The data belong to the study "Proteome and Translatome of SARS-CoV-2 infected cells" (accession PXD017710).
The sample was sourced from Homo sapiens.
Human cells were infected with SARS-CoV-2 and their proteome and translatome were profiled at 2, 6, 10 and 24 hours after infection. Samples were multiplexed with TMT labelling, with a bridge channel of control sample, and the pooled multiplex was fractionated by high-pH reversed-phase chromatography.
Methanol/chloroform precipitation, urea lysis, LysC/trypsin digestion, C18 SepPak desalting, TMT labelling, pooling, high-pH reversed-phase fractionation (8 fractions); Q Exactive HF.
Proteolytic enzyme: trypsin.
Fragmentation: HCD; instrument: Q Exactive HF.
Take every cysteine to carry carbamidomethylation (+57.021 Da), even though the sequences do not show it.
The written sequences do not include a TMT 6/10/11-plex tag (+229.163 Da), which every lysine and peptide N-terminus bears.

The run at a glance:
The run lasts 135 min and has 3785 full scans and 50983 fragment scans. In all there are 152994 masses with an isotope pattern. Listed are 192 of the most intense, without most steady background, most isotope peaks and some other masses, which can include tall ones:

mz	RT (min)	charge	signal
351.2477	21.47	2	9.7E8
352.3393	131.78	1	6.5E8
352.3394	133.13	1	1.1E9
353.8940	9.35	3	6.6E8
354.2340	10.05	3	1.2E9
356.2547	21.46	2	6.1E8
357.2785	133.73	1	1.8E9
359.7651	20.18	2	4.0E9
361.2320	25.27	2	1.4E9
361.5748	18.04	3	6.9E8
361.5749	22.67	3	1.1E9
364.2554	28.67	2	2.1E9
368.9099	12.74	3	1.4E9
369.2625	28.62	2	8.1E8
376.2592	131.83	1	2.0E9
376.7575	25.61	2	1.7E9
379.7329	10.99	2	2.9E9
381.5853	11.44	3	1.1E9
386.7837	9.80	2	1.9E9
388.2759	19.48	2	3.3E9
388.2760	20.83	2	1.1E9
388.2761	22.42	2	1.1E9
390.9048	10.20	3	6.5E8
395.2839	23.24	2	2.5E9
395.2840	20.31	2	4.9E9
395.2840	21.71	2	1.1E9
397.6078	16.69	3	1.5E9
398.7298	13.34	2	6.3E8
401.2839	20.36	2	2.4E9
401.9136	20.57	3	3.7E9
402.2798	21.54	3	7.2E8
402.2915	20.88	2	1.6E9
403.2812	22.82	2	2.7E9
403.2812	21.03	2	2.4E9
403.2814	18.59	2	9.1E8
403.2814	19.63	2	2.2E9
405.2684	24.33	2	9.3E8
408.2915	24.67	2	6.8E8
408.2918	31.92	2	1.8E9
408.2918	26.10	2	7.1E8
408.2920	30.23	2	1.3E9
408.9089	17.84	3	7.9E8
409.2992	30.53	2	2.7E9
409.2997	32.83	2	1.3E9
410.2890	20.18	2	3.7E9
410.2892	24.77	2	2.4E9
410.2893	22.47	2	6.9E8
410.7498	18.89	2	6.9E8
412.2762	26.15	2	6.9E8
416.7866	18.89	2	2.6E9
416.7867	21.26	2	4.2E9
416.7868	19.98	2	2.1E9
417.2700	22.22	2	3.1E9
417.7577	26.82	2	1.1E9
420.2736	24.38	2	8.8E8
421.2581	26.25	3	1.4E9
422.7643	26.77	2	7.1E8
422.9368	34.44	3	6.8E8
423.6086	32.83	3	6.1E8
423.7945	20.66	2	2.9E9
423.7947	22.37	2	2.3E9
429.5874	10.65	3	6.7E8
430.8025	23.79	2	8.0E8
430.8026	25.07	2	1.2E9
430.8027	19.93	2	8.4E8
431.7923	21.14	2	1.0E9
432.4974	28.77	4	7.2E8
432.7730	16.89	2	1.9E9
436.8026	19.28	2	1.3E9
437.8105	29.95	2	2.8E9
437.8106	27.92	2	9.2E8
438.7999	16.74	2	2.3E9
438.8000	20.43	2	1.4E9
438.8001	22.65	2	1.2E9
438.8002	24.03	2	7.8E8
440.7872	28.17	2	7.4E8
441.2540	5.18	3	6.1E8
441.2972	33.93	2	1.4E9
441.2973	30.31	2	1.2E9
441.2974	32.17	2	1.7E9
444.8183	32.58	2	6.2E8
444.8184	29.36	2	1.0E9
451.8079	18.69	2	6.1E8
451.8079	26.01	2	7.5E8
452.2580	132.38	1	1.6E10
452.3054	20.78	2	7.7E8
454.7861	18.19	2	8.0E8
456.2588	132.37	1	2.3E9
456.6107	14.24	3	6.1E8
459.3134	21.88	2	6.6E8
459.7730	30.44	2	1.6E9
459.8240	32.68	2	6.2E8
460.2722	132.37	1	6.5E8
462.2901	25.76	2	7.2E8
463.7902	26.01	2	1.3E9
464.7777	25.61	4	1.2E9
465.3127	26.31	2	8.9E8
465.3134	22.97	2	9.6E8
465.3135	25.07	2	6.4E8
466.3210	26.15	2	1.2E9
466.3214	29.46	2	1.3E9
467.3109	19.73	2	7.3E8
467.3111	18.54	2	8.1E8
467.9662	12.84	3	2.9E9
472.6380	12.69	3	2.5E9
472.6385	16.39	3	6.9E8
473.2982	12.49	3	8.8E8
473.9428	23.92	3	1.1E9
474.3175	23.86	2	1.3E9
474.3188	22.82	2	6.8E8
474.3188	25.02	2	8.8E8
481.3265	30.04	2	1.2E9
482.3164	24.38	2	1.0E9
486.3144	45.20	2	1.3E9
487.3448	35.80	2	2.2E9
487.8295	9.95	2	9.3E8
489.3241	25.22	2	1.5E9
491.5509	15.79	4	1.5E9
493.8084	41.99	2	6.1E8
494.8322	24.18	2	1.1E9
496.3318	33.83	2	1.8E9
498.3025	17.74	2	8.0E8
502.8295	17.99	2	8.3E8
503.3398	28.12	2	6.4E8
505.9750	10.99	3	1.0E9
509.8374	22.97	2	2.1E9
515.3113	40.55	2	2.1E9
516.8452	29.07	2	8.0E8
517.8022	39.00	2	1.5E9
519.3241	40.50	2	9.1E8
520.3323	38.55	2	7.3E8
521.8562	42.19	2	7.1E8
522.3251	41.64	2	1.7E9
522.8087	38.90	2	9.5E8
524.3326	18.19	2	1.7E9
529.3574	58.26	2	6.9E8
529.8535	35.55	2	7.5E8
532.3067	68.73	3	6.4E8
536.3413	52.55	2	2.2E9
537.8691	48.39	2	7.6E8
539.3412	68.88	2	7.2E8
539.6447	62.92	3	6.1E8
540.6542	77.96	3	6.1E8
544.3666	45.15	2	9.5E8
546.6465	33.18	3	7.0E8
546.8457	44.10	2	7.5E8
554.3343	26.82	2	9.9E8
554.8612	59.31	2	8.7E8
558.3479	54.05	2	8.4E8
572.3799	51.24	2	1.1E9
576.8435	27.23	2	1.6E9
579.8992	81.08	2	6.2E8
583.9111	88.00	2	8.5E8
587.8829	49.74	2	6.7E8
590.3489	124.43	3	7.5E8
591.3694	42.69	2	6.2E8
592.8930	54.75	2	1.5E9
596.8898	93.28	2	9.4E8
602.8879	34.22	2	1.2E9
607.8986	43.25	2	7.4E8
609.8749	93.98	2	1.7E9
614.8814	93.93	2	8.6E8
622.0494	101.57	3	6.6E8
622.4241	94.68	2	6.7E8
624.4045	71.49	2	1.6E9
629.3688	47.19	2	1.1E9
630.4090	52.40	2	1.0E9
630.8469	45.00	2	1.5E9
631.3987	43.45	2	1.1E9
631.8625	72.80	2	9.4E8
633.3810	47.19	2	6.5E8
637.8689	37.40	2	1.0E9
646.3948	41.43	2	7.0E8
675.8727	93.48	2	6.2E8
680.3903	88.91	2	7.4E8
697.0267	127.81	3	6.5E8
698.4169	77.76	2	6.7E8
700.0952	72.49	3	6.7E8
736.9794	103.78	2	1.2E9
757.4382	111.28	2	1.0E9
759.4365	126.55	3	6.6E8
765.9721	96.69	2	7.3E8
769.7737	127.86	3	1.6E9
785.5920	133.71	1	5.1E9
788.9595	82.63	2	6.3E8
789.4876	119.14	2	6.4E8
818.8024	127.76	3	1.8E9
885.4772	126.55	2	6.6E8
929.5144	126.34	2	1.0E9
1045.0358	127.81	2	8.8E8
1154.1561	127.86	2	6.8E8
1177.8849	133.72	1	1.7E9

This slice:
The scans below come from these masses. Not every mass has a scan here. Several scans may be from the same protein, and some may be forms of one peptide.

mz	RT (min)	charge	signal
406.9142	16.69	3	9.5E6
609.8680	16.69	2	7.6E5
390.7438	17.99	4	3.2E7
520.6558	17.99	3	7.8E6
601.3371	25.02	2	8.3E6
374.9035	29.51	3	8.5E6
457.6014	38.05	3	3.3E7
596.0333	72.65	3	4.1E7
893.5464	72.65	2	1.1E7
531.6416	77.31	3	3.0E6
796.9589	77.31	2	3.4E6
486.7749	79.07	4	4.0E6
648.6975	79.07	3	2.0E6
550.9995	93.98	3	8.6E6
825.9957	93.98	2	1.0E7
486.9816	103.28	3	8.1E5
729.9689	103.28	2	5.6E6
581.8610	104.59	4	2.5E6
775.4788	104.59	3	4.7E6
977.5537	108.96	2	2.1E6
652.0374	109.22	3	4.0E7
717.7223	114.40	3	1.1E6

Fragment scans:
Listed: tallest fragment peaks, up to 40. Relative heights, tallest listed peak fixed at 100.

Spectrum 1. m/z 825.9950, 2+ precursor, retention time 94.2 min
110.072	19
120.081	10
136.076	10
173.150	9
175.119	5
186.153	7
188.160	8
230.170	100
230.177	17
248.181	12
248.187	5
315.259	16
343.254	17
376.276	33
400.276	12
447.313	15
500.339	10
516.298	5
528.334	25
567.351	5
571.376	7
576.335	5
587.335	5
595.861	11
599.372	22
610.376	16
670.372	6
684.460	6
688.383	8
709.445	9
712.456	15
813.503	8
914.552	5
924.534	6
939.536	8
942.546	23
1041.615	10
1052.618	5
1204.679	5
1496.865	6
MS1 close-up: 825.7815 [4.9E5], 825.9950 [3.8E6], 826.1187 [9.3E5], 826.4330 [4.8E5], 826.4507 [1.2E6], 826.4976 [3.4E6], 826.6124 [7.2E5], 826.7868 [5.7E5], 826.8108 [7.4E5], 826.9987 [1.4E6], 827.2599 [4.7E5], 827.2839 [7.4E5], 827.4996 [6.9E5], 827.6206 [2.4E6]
Peptide: LGQALTEVYAK (very strong)
Protein: Vigilin (HDLBP, Q00341)
Peak labels:
376.276 y1
447.313 y2
610.376 y3
709.445 y4
939.536 y6
1052.618 y7
343.254 b1
400.276 b2
528.334 b3
599.372 b4
712.456 b5
813.503 b6
942.546 b7
1041.615 b8
1204.679 b9
924.534 b7-H2O
315.259 a1
500.339 a3
571.376 a4
684.460 a5
914.552 a7
136.076 imm Y
230.170 cleaved tag

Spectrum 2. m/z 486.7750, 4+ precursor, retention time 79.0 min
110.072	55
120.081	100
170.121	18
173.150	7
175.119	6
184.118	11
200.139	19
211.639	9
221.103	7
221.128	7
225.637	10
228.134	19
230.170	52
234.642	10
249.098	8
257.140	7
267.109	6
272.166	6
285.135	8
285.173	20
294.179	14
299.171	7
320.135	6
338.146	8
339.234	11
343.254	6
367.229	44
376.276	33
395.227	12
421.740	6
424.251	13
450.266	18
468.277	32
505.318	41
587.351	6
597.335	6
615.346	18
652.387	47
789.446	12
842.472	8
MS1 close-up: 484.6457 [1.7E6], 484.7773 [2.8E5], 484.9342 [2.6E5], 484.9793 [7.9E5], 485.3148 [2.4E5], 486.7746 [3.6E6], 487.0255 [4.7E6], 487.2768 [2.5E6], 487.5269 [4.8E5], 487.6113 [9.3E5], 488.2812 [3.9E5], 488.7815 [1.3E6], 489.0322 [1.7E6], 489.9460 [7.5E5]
Peptide: HTFLNIAEHFEK (very strong)
Protein: Exocyst complex component 2 (EXOC2, Q96KP1)
Peak labels:
376.276 y1
505.318 y2
652.387 y3
789.446 y4
395.227 y4^2
367.229 b1
184.118 b1^2
468.277 b2
234.642 b2^2
615.346 b3
842.472 b5
421.740 b5^2
450.266 b2-H2O
225.637 b2-H2O^2
597.335 b3-H2O
299.171 b3-H2O^2
339.234 a1
587.351 a3
200.139 LN-CO internal
228.134 LN internal
249.098 EH-H2O internal
257.140 HF-CO internal
267.109 EH internal
285.135 HF internal
320.135 AEH-H2O internal
338.146 AEH internal
110.072 imm H
120.081 imm F
230.170 cleaved tag

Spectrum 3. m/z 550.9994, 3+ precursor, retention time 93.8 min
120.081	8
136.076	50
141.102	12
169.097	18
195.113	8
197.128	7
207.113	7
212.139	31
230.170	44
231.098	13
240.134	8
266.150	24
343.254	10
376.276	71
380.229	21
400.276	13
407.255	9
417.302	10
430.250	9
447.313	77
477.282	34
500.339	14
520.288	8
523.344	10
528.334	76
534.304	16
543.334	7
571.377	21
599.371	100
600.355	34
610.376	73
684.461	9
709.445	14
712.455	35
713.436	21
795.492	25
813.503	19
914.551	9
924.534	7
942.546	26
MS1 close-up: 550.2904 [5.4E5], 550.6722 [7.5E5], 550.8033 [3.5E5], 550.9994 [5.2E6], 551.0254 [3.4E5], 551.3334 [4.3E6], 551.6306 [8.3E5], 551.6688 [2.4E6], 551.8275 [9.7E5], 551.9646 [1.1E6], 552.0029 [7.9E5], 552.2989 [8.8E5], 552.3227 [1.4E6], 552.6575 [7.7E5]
Same neutral mass as scan 1, in a different charge state and at about the same time. The peaks in common include scan 1's b4, b5, b6, b7, y1, y2, y3 and y4.
Peptide: LGQALTEVYAK (very strong)
Protein: Vigilin (HDLBP, Q00341)
Peak labels:
376.276 y1
447.313 y2
610.376 y3
709.445 y4
343.254 b1
400.276 b2
528.334 b3
599.371 b4
712.455 b5
813.503 b6
942.546 b7
795.492 b6-H2O
924.534 b7-H2O
500.339 a3
571.377 a4
684.461 a5
914.551 a7
231.098 TE internal
136.076 imm Y
230.170 cleaved tag

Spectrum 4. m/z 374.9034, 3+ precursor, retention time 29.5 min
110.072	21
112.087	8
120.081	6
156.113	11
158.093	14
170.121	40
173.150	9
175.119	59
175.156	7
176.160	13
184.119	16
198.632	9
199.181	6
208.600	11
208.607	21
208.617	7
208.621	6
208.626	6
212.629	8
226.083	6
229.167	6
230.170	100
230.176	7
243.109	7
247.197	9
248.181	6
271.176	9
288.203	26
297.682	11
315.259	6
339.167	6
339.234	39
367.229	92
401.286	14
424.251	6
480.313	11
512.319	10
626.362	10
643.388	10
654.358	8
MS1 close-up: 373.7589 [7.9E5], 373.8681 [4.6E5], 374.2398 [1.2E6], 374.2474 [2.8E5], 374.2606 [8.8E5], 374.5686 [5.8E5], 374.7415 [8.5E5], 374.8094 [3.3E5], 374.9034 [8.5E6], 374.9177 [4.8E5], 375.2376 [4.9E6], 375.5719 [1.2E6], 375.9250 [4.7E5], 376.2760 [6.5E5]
Peptide: HLNQLIR (strong)
Protein: DNA replication licensing factor MCM2 (MCM2, P49736) (or a close relative)
Peak labels:
175.119 y1
288.203 y2
401.286 y3
643.388 y5
367.229 b1
184.119 b1^2
480.313 b2
297.682 b3^2
158.093 y1-NH3
271.176 y2-NH3
512.319 y4-NH3
626.362 y5-NH3
339.234 a1
243.109 NQ internal
110.072 imm H
112.087 imm R-NH3
230.170 cleaved tag

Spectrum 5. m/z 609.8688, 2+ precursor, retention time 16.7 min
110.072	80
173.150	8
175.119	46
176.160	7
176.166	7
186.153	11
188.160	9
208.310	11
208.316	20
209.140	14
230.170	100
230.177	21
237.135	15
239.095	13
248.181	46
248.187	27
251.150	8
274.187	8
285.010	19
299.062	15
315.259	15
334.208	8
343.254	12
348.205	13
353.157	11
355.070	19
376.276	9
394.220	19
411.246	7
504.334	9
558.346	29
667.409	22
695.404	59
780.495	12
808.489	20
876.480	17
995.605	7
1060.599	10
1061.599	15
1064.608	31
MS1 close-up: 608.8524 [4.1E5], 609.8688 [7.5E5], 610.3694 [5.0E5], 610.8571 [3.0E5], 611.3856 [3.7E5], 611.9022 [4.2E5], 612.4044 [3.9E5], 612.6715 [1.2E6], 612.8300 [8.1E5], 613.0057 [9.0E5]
Peptide: ITNHIHVR (very strong)
Protein: DNA replication licensing factor MCM2 (MCM2, P49736)
Peak labels:
175.119 y1
274.187 y2
411.246 y3
876.480 y7
343.254 b1
558.346 b3
695.404 b4
348.205 b4^2
808.489 b5
394.220 y3-NH3
315.259 a1
667.409 a4
780.495 a5
353.157 TNH internal
110.072 imm H
230.170 cleaved tag

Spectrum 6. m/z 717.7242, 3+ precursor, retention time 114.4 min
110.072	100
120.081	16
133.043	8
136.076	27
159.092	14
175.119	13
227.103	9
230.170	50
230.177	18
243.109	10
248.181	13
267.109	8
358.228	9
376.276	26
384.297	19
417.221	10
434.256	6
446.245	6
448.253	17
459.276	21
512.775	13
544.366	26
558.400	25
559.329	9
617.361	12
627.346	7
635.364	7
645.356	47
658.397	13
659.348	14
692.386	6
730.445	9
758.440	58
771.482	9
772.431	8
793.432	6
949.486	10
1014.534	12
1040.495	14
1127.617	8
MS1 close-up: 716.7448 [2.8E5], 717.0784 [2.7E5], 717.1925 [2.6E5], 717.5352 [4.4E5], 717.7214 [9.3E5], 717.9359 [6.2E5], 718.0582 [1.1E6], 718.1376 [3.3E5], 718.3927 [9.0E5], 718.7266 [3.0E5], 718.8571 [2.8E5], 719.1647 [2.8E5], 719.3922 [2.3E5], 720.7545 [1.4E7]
Peptide: QTWIHEINQILENQR (very strong)
Protein: Triple functional domain protein (TRIO, O75962)
Peak labels:
175.119 y1
417.221 y3
659.348 y5
772.431 y6
1014.534 y8
1127.617 y9
358.228 b1
459.276 b2
645.356 b3
758.440 b4
448.253 b5^2
512.775 b6^2
627.346 b3-H2O
617.361 a3
730.445 a4
243.109 NQ internal
267.109 HE internal
110.072 imm H
159.092 imm W
230.170 cleaved tag

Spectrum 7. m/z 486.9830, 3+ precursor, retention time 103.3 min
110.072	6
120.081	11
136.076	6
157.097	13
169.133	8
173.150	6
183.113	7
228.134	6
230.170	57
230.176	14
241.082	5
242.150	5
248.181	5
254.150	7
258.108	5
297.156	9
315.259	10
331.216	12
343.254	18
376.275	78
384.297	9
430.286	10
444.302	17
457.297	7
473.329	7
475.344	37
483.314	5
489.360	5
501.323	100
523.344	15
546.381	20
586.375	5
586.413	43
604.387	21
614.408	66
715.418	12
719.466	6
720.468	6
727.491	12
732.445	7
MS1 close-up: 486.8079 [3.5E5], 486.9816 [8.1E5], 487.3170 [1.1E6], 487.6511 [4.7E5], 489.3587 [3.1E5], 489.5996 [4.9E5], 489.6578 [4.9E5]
Peptide: LTGILQEVK (very strong)
Protein: Kinesin-like protein KIF1C (KIF1C, O43896)
Peak labels:
376.275 y1
475.344 y2
604.387 y3
732.445 y4
343.254 b1
444.302 b2
501.323 b3
614.408 b4
727.491 b5
586.375 y3-H2O
715.418 y4-NH3
483.314 b3-H2O
315.259 a1
473.329 a3
586.413 a4
242.150 LQ internal
258.108 QE internal
230.170 cleaved tag

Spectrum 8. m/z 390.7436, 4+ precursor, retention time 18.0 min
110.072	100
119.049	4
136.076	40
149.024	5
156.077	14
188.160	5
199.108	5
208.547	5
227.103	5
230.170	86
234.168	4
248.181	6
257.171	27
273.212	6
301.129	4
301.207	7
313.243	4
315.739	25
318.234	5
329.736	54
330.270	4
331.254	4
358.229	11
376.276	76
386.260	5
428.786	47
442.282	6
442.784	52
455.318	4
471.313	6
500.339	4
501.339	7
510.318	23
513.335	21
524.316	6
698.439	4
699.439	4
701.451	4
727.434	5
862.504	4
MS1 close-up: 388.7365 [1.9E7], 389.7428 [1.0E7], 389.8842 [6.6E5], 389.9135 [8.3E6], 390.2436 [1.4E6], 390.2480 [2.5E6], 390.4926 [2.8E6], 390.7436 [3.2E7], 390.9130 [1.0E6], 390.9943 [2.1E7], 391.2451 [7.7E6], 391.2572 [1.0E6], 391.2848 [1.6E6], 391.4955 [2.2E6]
Peptide: AKPEYHK (very strong)
Protein: Vigilin (HDLBP, Q00341)
Peak labels:
376.276 y1
513.335 y2
257.171 y2^2
301.207 b1
329.736 b2^2
442.784 b4^2
524.316 b5^2
273.212 a1
199.108 PE-CO internal
227.103 PE internal
301.129 YH internal
455.318 KP internal
110.072 imm H
136.076 imm Y
230.170 cleaved tag

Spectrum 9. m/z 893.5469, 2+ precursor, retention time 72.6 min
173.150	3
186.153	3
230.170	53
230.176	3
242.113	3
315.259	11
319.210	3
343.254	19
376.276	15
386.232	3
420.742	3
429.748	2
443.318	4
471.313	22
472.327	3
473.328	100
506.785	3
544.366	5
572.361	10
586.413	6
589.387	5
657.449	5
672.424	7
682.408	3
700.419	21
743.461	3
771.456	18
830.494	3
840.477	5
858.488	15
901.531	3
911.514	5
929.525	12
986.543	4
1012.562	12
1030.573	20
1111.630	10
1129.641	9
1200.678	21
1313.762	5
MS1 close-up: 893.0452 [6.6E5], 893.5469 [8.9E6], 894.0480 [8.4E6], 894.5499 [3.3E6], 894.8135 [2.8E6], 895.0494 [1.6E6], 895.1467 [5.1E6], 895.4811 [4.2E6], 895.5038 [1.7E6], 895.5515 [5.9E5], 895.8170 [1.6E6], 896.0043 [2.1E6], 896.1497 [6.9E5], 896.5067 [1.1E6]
Peptide: LQTQASATVAIPK (very strong)
Protein: Vigilin (HDLBP, Q00341)
Peak labels:
376.276 y1
473.328 y2
586.413 y3
657.449 y4
343.254 b1
471.313 b2
572.361 b3
700.419 b4
771.456 b5
858.488 b6
929.525 b7
1030.573 b8
1129.641 b9
1200.678 b10
1313.762 b11
682.408 b4-H2O
840.477 b6-H2O
911.514 b7-H2O
1012.562 b8-H2O
1111.630 b9-H2O
315.259 a1
443.318 a2
544.366 a3
672.424 a4
743.461 a5
830.494 a6
901.531 a7
230.170 cleaved tag

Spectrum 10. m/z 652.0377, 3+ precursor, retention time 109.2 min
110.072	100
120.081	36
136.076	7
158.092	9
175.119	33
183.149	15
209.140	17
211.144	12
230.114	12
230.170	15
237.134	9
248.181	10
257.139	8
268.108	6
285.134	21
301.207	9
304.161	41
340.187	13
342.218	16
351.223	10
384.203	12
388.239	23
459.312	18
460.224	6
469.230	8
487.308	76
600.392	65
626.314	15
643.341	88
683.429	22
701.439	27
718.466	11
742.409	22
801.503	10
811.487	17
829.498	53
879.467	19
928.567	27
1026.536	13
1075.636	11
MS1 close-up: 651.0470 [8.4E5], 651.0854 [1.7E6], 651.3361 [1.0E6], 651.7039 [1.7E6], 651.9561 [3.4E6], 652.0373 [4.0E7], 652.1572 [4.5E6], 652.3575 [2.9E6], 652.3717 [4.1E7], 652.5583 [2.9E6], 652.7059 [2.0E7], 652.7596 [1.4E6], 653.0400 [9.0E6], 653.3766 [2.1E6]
Peptide: ASVITQVFHVPLEER (very strong)
Protein: Vigilin (HDLBP, Q00341)
Peak labels:
175.119 y1
304.161 y2
643.341 y5
742.409 y6
879.467 y7
1026.536 y8
301.207 b1
388.239 b2
487.308 b3
600.392 b4
701.439 b5
829.498 b6
928.567 b7
1075.636 b8
158.092 y1-NH3
626.314 y5-NH3
683.429 b5-H2O
811.487 b6-H2O
459.312 a3
801.503 a6
183.149 PL-CO internal
209.140 HV-CO internal
211.144 PL internal
230.114 TQ internal
237.134 HV internal
257.139 FH-CO internal
285.134 FH internal
340.187 PLE internal
384.203 VFH internal
469.230 PLEE internal
110.072 imm H
120.081 imm F
230.170 cleaved tag

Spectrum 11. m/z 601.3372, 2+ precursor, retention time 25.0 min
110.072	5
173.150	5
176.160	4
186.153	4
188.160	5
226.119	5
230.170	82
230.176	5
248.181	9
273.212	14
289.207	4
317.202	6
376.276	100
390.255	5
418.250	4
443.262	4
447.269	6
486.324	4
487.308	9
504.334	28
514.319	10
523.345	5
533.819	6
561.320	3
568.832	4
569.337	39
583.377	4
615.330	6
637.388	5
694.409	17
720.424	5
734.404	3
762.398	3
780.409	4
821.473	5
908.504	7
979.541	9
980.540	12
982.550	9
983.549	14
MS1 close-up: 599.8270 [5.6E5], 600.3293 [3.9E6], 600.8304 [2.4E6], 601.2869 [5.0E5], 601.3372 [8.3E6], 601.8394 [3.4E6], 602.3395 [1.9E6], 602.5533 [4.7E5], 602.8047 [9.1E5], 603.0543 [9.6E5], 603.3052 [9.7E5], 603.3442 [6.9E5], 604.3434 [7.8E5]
Peptide: none found

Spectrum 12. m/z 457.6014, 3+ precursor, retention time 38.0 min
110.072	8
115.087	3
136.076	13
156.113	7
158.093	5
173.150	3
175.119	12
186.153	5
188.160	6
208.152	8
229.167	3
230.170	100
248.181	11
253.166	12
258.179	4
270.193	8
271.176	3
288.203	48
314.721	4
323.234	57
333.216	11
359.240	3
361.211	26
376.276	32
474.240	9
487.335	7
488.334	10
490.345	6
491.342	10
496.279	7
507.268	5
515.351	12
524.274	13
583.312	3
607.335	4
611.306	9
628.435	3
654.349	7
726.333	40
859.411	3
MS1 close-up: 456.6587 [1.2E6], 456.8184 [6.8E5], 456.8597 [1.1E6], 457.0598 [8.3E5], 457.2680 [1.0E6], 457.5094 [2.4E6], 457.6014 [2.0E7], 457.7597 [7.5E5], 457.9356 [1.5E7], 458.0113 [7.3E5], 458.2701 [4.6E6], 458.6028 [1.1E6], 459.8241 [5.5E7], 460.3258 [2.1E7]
Peptide: MYSDLRK (very strong)
Protein: DNA replication licensing factor MCM2 (MCM2, P49736)
Peak labels:
376.276 y1
323.234 y3^2
361.211 b1
524.274 b2
611.306 b3
726.333 b4
515.351 y2-NH3
258.179 y2-NH3^2
628.435 y3-NH3
314.721 y3-NH3^2
333.216 a1
496.279 a2
583.312 a3
270.193 LR internal
136.076 imm Y
230.170 cleaved tag

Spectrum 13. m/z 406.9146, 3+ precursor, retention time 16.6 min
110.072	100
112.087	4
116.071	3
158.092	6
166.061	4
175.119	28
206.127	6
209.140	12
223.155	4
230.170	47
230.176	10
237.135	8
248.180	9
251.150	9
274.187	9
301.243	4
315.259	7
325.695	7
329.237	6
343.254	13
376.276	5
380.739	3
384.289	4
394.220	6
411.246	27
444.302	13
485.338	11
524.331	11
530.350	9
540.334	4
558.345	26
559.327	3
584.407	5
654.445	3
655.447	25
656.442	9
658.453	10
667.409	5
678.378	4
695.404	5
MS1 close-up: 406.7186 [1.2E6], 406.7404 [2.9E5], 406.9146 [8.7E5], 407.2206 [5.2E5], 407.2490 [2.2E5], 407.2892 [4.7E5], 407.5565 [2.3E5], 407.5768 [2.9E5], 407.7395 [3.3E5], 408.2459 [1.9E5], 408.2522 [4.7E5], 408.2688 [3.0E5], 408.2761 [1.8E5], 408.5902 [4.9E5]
Same neutral mass as scan 5, at another charge and at about the same time. The peaks in common include scan 5's b1, b3, b4, y1, y2 and y3.
Peptide: ITNHIHVR (very strong)
Protein: DNA replication licensing factor MCM2 (MCM2, P49736)
Peak labels:
175.119 y1
274.187 y2
411.246 y3
206.127 y3^2
524.331 y4
343.254 b1
444.302 b2
558.345 b3
695.404 b4
158.092 y1-NH3
394.220 y3-NH3
540.334 b3-H2O
678.378 b4-NH3
315.259 a1
530.350 a3
667.409 a4
209.140 HV-CO internal
223.155 HI-CO internal
237.135 HV internal
251.150 HI internal
110.072 imm H
112.087 imm R-NH3
230.170 cleaved tag

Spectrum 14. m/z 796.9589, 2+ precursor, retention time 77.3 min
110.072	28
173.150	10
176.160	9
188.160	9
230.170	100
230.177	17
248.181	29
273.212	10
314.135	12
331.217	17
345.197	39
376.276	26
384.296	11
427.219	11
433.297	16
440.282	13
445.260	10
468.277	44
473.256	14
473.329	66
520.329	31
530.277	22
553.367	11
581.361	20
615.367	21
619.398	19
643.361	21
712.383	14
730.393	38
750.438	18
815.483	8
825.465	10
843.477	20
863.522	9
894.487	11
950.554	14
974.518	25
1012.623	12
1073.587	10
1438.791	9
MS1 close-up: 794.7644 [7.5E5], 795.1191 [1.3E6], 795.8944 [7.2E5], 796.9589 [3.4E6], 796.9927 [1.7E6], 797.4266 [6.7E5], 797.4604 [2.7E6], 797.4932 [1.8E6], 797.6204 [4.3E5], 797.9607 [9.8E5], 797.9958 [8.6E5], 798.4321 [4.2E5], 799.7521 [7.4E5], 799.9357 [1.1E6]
Peptide: DQGLSIMVSGK (very strong)
Protein: Vigilin (HDLBP, Q00341)
Peak labels:
376.276 y1
433.297 y2
520.329 y3
619.398 y4
750.438 y5
863.522 y6
950.554 y7
345.197 b1
473.256 b2
530.277 b3
643.361 b4
730.393 b5
843.477 b6
974.518 b7
1073.587 b8
712.383 b5-H2O
825.465 b6-H2O
445.260 a2
615.367 a4
815.483 a6
230.170 cleaved tag

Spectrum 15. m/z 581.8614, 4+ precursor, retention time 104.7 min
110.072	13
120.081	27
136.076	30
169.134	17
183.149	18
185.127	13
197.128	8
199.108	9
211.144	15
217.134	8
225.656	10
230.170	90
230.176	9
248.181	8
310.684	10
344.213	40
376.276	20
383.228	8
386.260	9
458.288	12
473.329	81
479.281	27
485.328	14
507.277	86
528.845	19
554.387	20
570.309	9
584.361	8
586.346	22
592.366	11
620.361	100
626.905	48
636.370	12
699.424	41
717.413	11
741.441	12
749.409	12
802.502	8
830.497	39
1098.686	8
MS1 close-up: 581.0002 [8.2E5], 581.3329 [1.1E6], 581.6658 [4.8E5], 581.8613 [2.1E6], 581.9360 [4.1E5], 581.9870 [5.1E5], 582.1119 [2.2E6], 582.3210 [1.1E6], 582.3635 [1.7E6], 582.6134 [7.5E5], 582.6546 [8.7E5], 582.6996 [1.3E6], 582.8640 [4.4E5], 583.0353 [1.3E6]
Peptide: NYLPLLEPVKPEPK (very strong)
Protein: RNA-binding protein 27 (RBM27, Q9P2N5)
Peak labels:
376.276 y1
473.329 y2
699.424 y4
528.845 y5^2
626.905 y7^2
344.213 b1
507.277 b2
620.361 b3
717.413 b4
830.497 b5
584.361 y3-H2O
479.281 a2
592.366 a3
802.502 a5
169.134 PV-CO internal
183.149 LP-CO internal
197.128 PV internal
211.144 LP internal
554.387 PVK internal
136.076 imm Y
230.170 cleaved tag

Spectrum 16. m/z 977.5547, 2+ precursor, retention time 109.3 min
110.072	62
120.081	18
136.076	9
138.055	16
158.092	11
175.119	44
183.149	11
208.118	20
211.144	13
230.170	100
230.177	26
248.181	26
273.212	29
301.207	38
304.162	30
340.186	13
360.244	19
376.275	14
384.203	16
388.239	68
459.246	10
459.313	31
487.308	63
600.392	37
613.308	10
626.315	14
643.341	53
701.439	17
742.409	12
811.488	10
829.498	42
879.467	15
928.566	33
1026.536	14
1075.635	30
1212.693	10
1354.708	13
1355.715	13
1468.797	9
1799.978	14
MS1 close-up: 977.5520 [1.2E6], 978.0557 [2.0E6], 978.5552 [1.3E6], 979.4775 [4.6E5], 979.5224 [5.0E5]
Same neutral mass as scan 10, at another charge and at about the same time. Recurring here: that scan's b7, b8, y1, y2, y5, y6, y7 and y8.
Peptide: ASVITQVFHVPLEER (very strong)
Protein: Vigilin (HDLBP, Q00341)
Peak labels:
175.119 y1
304.162 y2
643.341 y5
742.409 y6
879.467 y7
1026.536 y8
1354.708 y11
301.207 b1
388.239 b2
487.308 b3
600.392 b4
701.439 b5
829.498 b6
928.566 b7
1075.635 b8
1212.693 b9
158.092 y1-NH3
626.315 y5-NH3
811.488 b6-H2O
273.212 a1
360.244 a2
459.313 a3
183.149 PL-CO internal
211.144 PL internal
340.186 PLE internal
384.203 VFH internal
110.072 imm H
120.081 imm F
230.170 cleaved tag
1355.715 y11 M+1

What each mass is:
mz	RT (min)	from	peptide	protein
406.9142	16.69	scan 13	ITNHIHVR	MCM2
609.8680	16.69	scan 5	ITNHIHVR	MCM2
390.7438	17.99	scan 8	AKPEYHK	HDLBP
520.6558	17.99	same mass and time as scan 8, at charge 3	AKPEYHK	HDLBP
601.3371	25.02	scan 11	unknown	-
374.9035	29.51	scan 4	HLNQLIR	MCM2 (or a close relative)
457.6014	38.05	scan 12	MYSDLRK	MCM2
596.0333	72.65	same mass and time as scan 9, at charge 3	LQTQASATVAIPK	HDLBP
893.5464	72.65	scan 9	LQTQASATVAIPK	HDLBP
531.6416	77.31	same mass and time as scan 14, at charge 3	DQGLSIMVSGK	HDLBP
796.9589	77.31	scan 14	DQGLSIMVSGK	HDLBP
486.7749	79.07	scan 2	HTFLNIAEHFEK	EXOC2
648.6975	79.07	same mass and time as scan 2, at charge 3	HTFLNIAEHFEK	EXOC2
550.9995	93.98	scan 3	LGQALTEVYAK	HDLBP
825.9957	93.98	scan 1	LGQALTEVYAK	HDLBP
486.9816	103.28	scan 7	LTGILQEVK	KIF1C
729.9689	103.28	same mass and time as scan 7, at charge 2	LTGILQEVK	KIF1C
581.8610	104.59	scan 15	NYLPLLEPVKPEPK	RBM27
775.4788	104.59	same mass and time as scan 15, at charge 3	NYLPLLEPVKPEPK	RBM27
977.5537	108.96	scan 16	ASVITQVFHVPLEER	HDLBP
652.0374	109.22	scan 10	ASVITQVFHVPLEER	HDLBP
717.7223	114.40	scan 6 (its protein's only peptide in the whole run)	QTWIHEINQILENQR	TRIO (rests on one peptide)

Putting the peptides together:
- Scans 1, 3, 8, 9, 10, 14 and 16: 5 peptides of Vigilin (HDLBP, Q00341). These scans cover residues 73-87, 122-132, 147-159, 350-360 and 734-740 of its 1268 residues.
- Scans 4, 5, 12 and 13: 3 peptides of DNA replication licensing factor MCM2 (MCM2, P49736). These scans cover residues 277-284, 301-307 and 746-752 of its 904 residues. 1 of the peptides could also come from a close relative.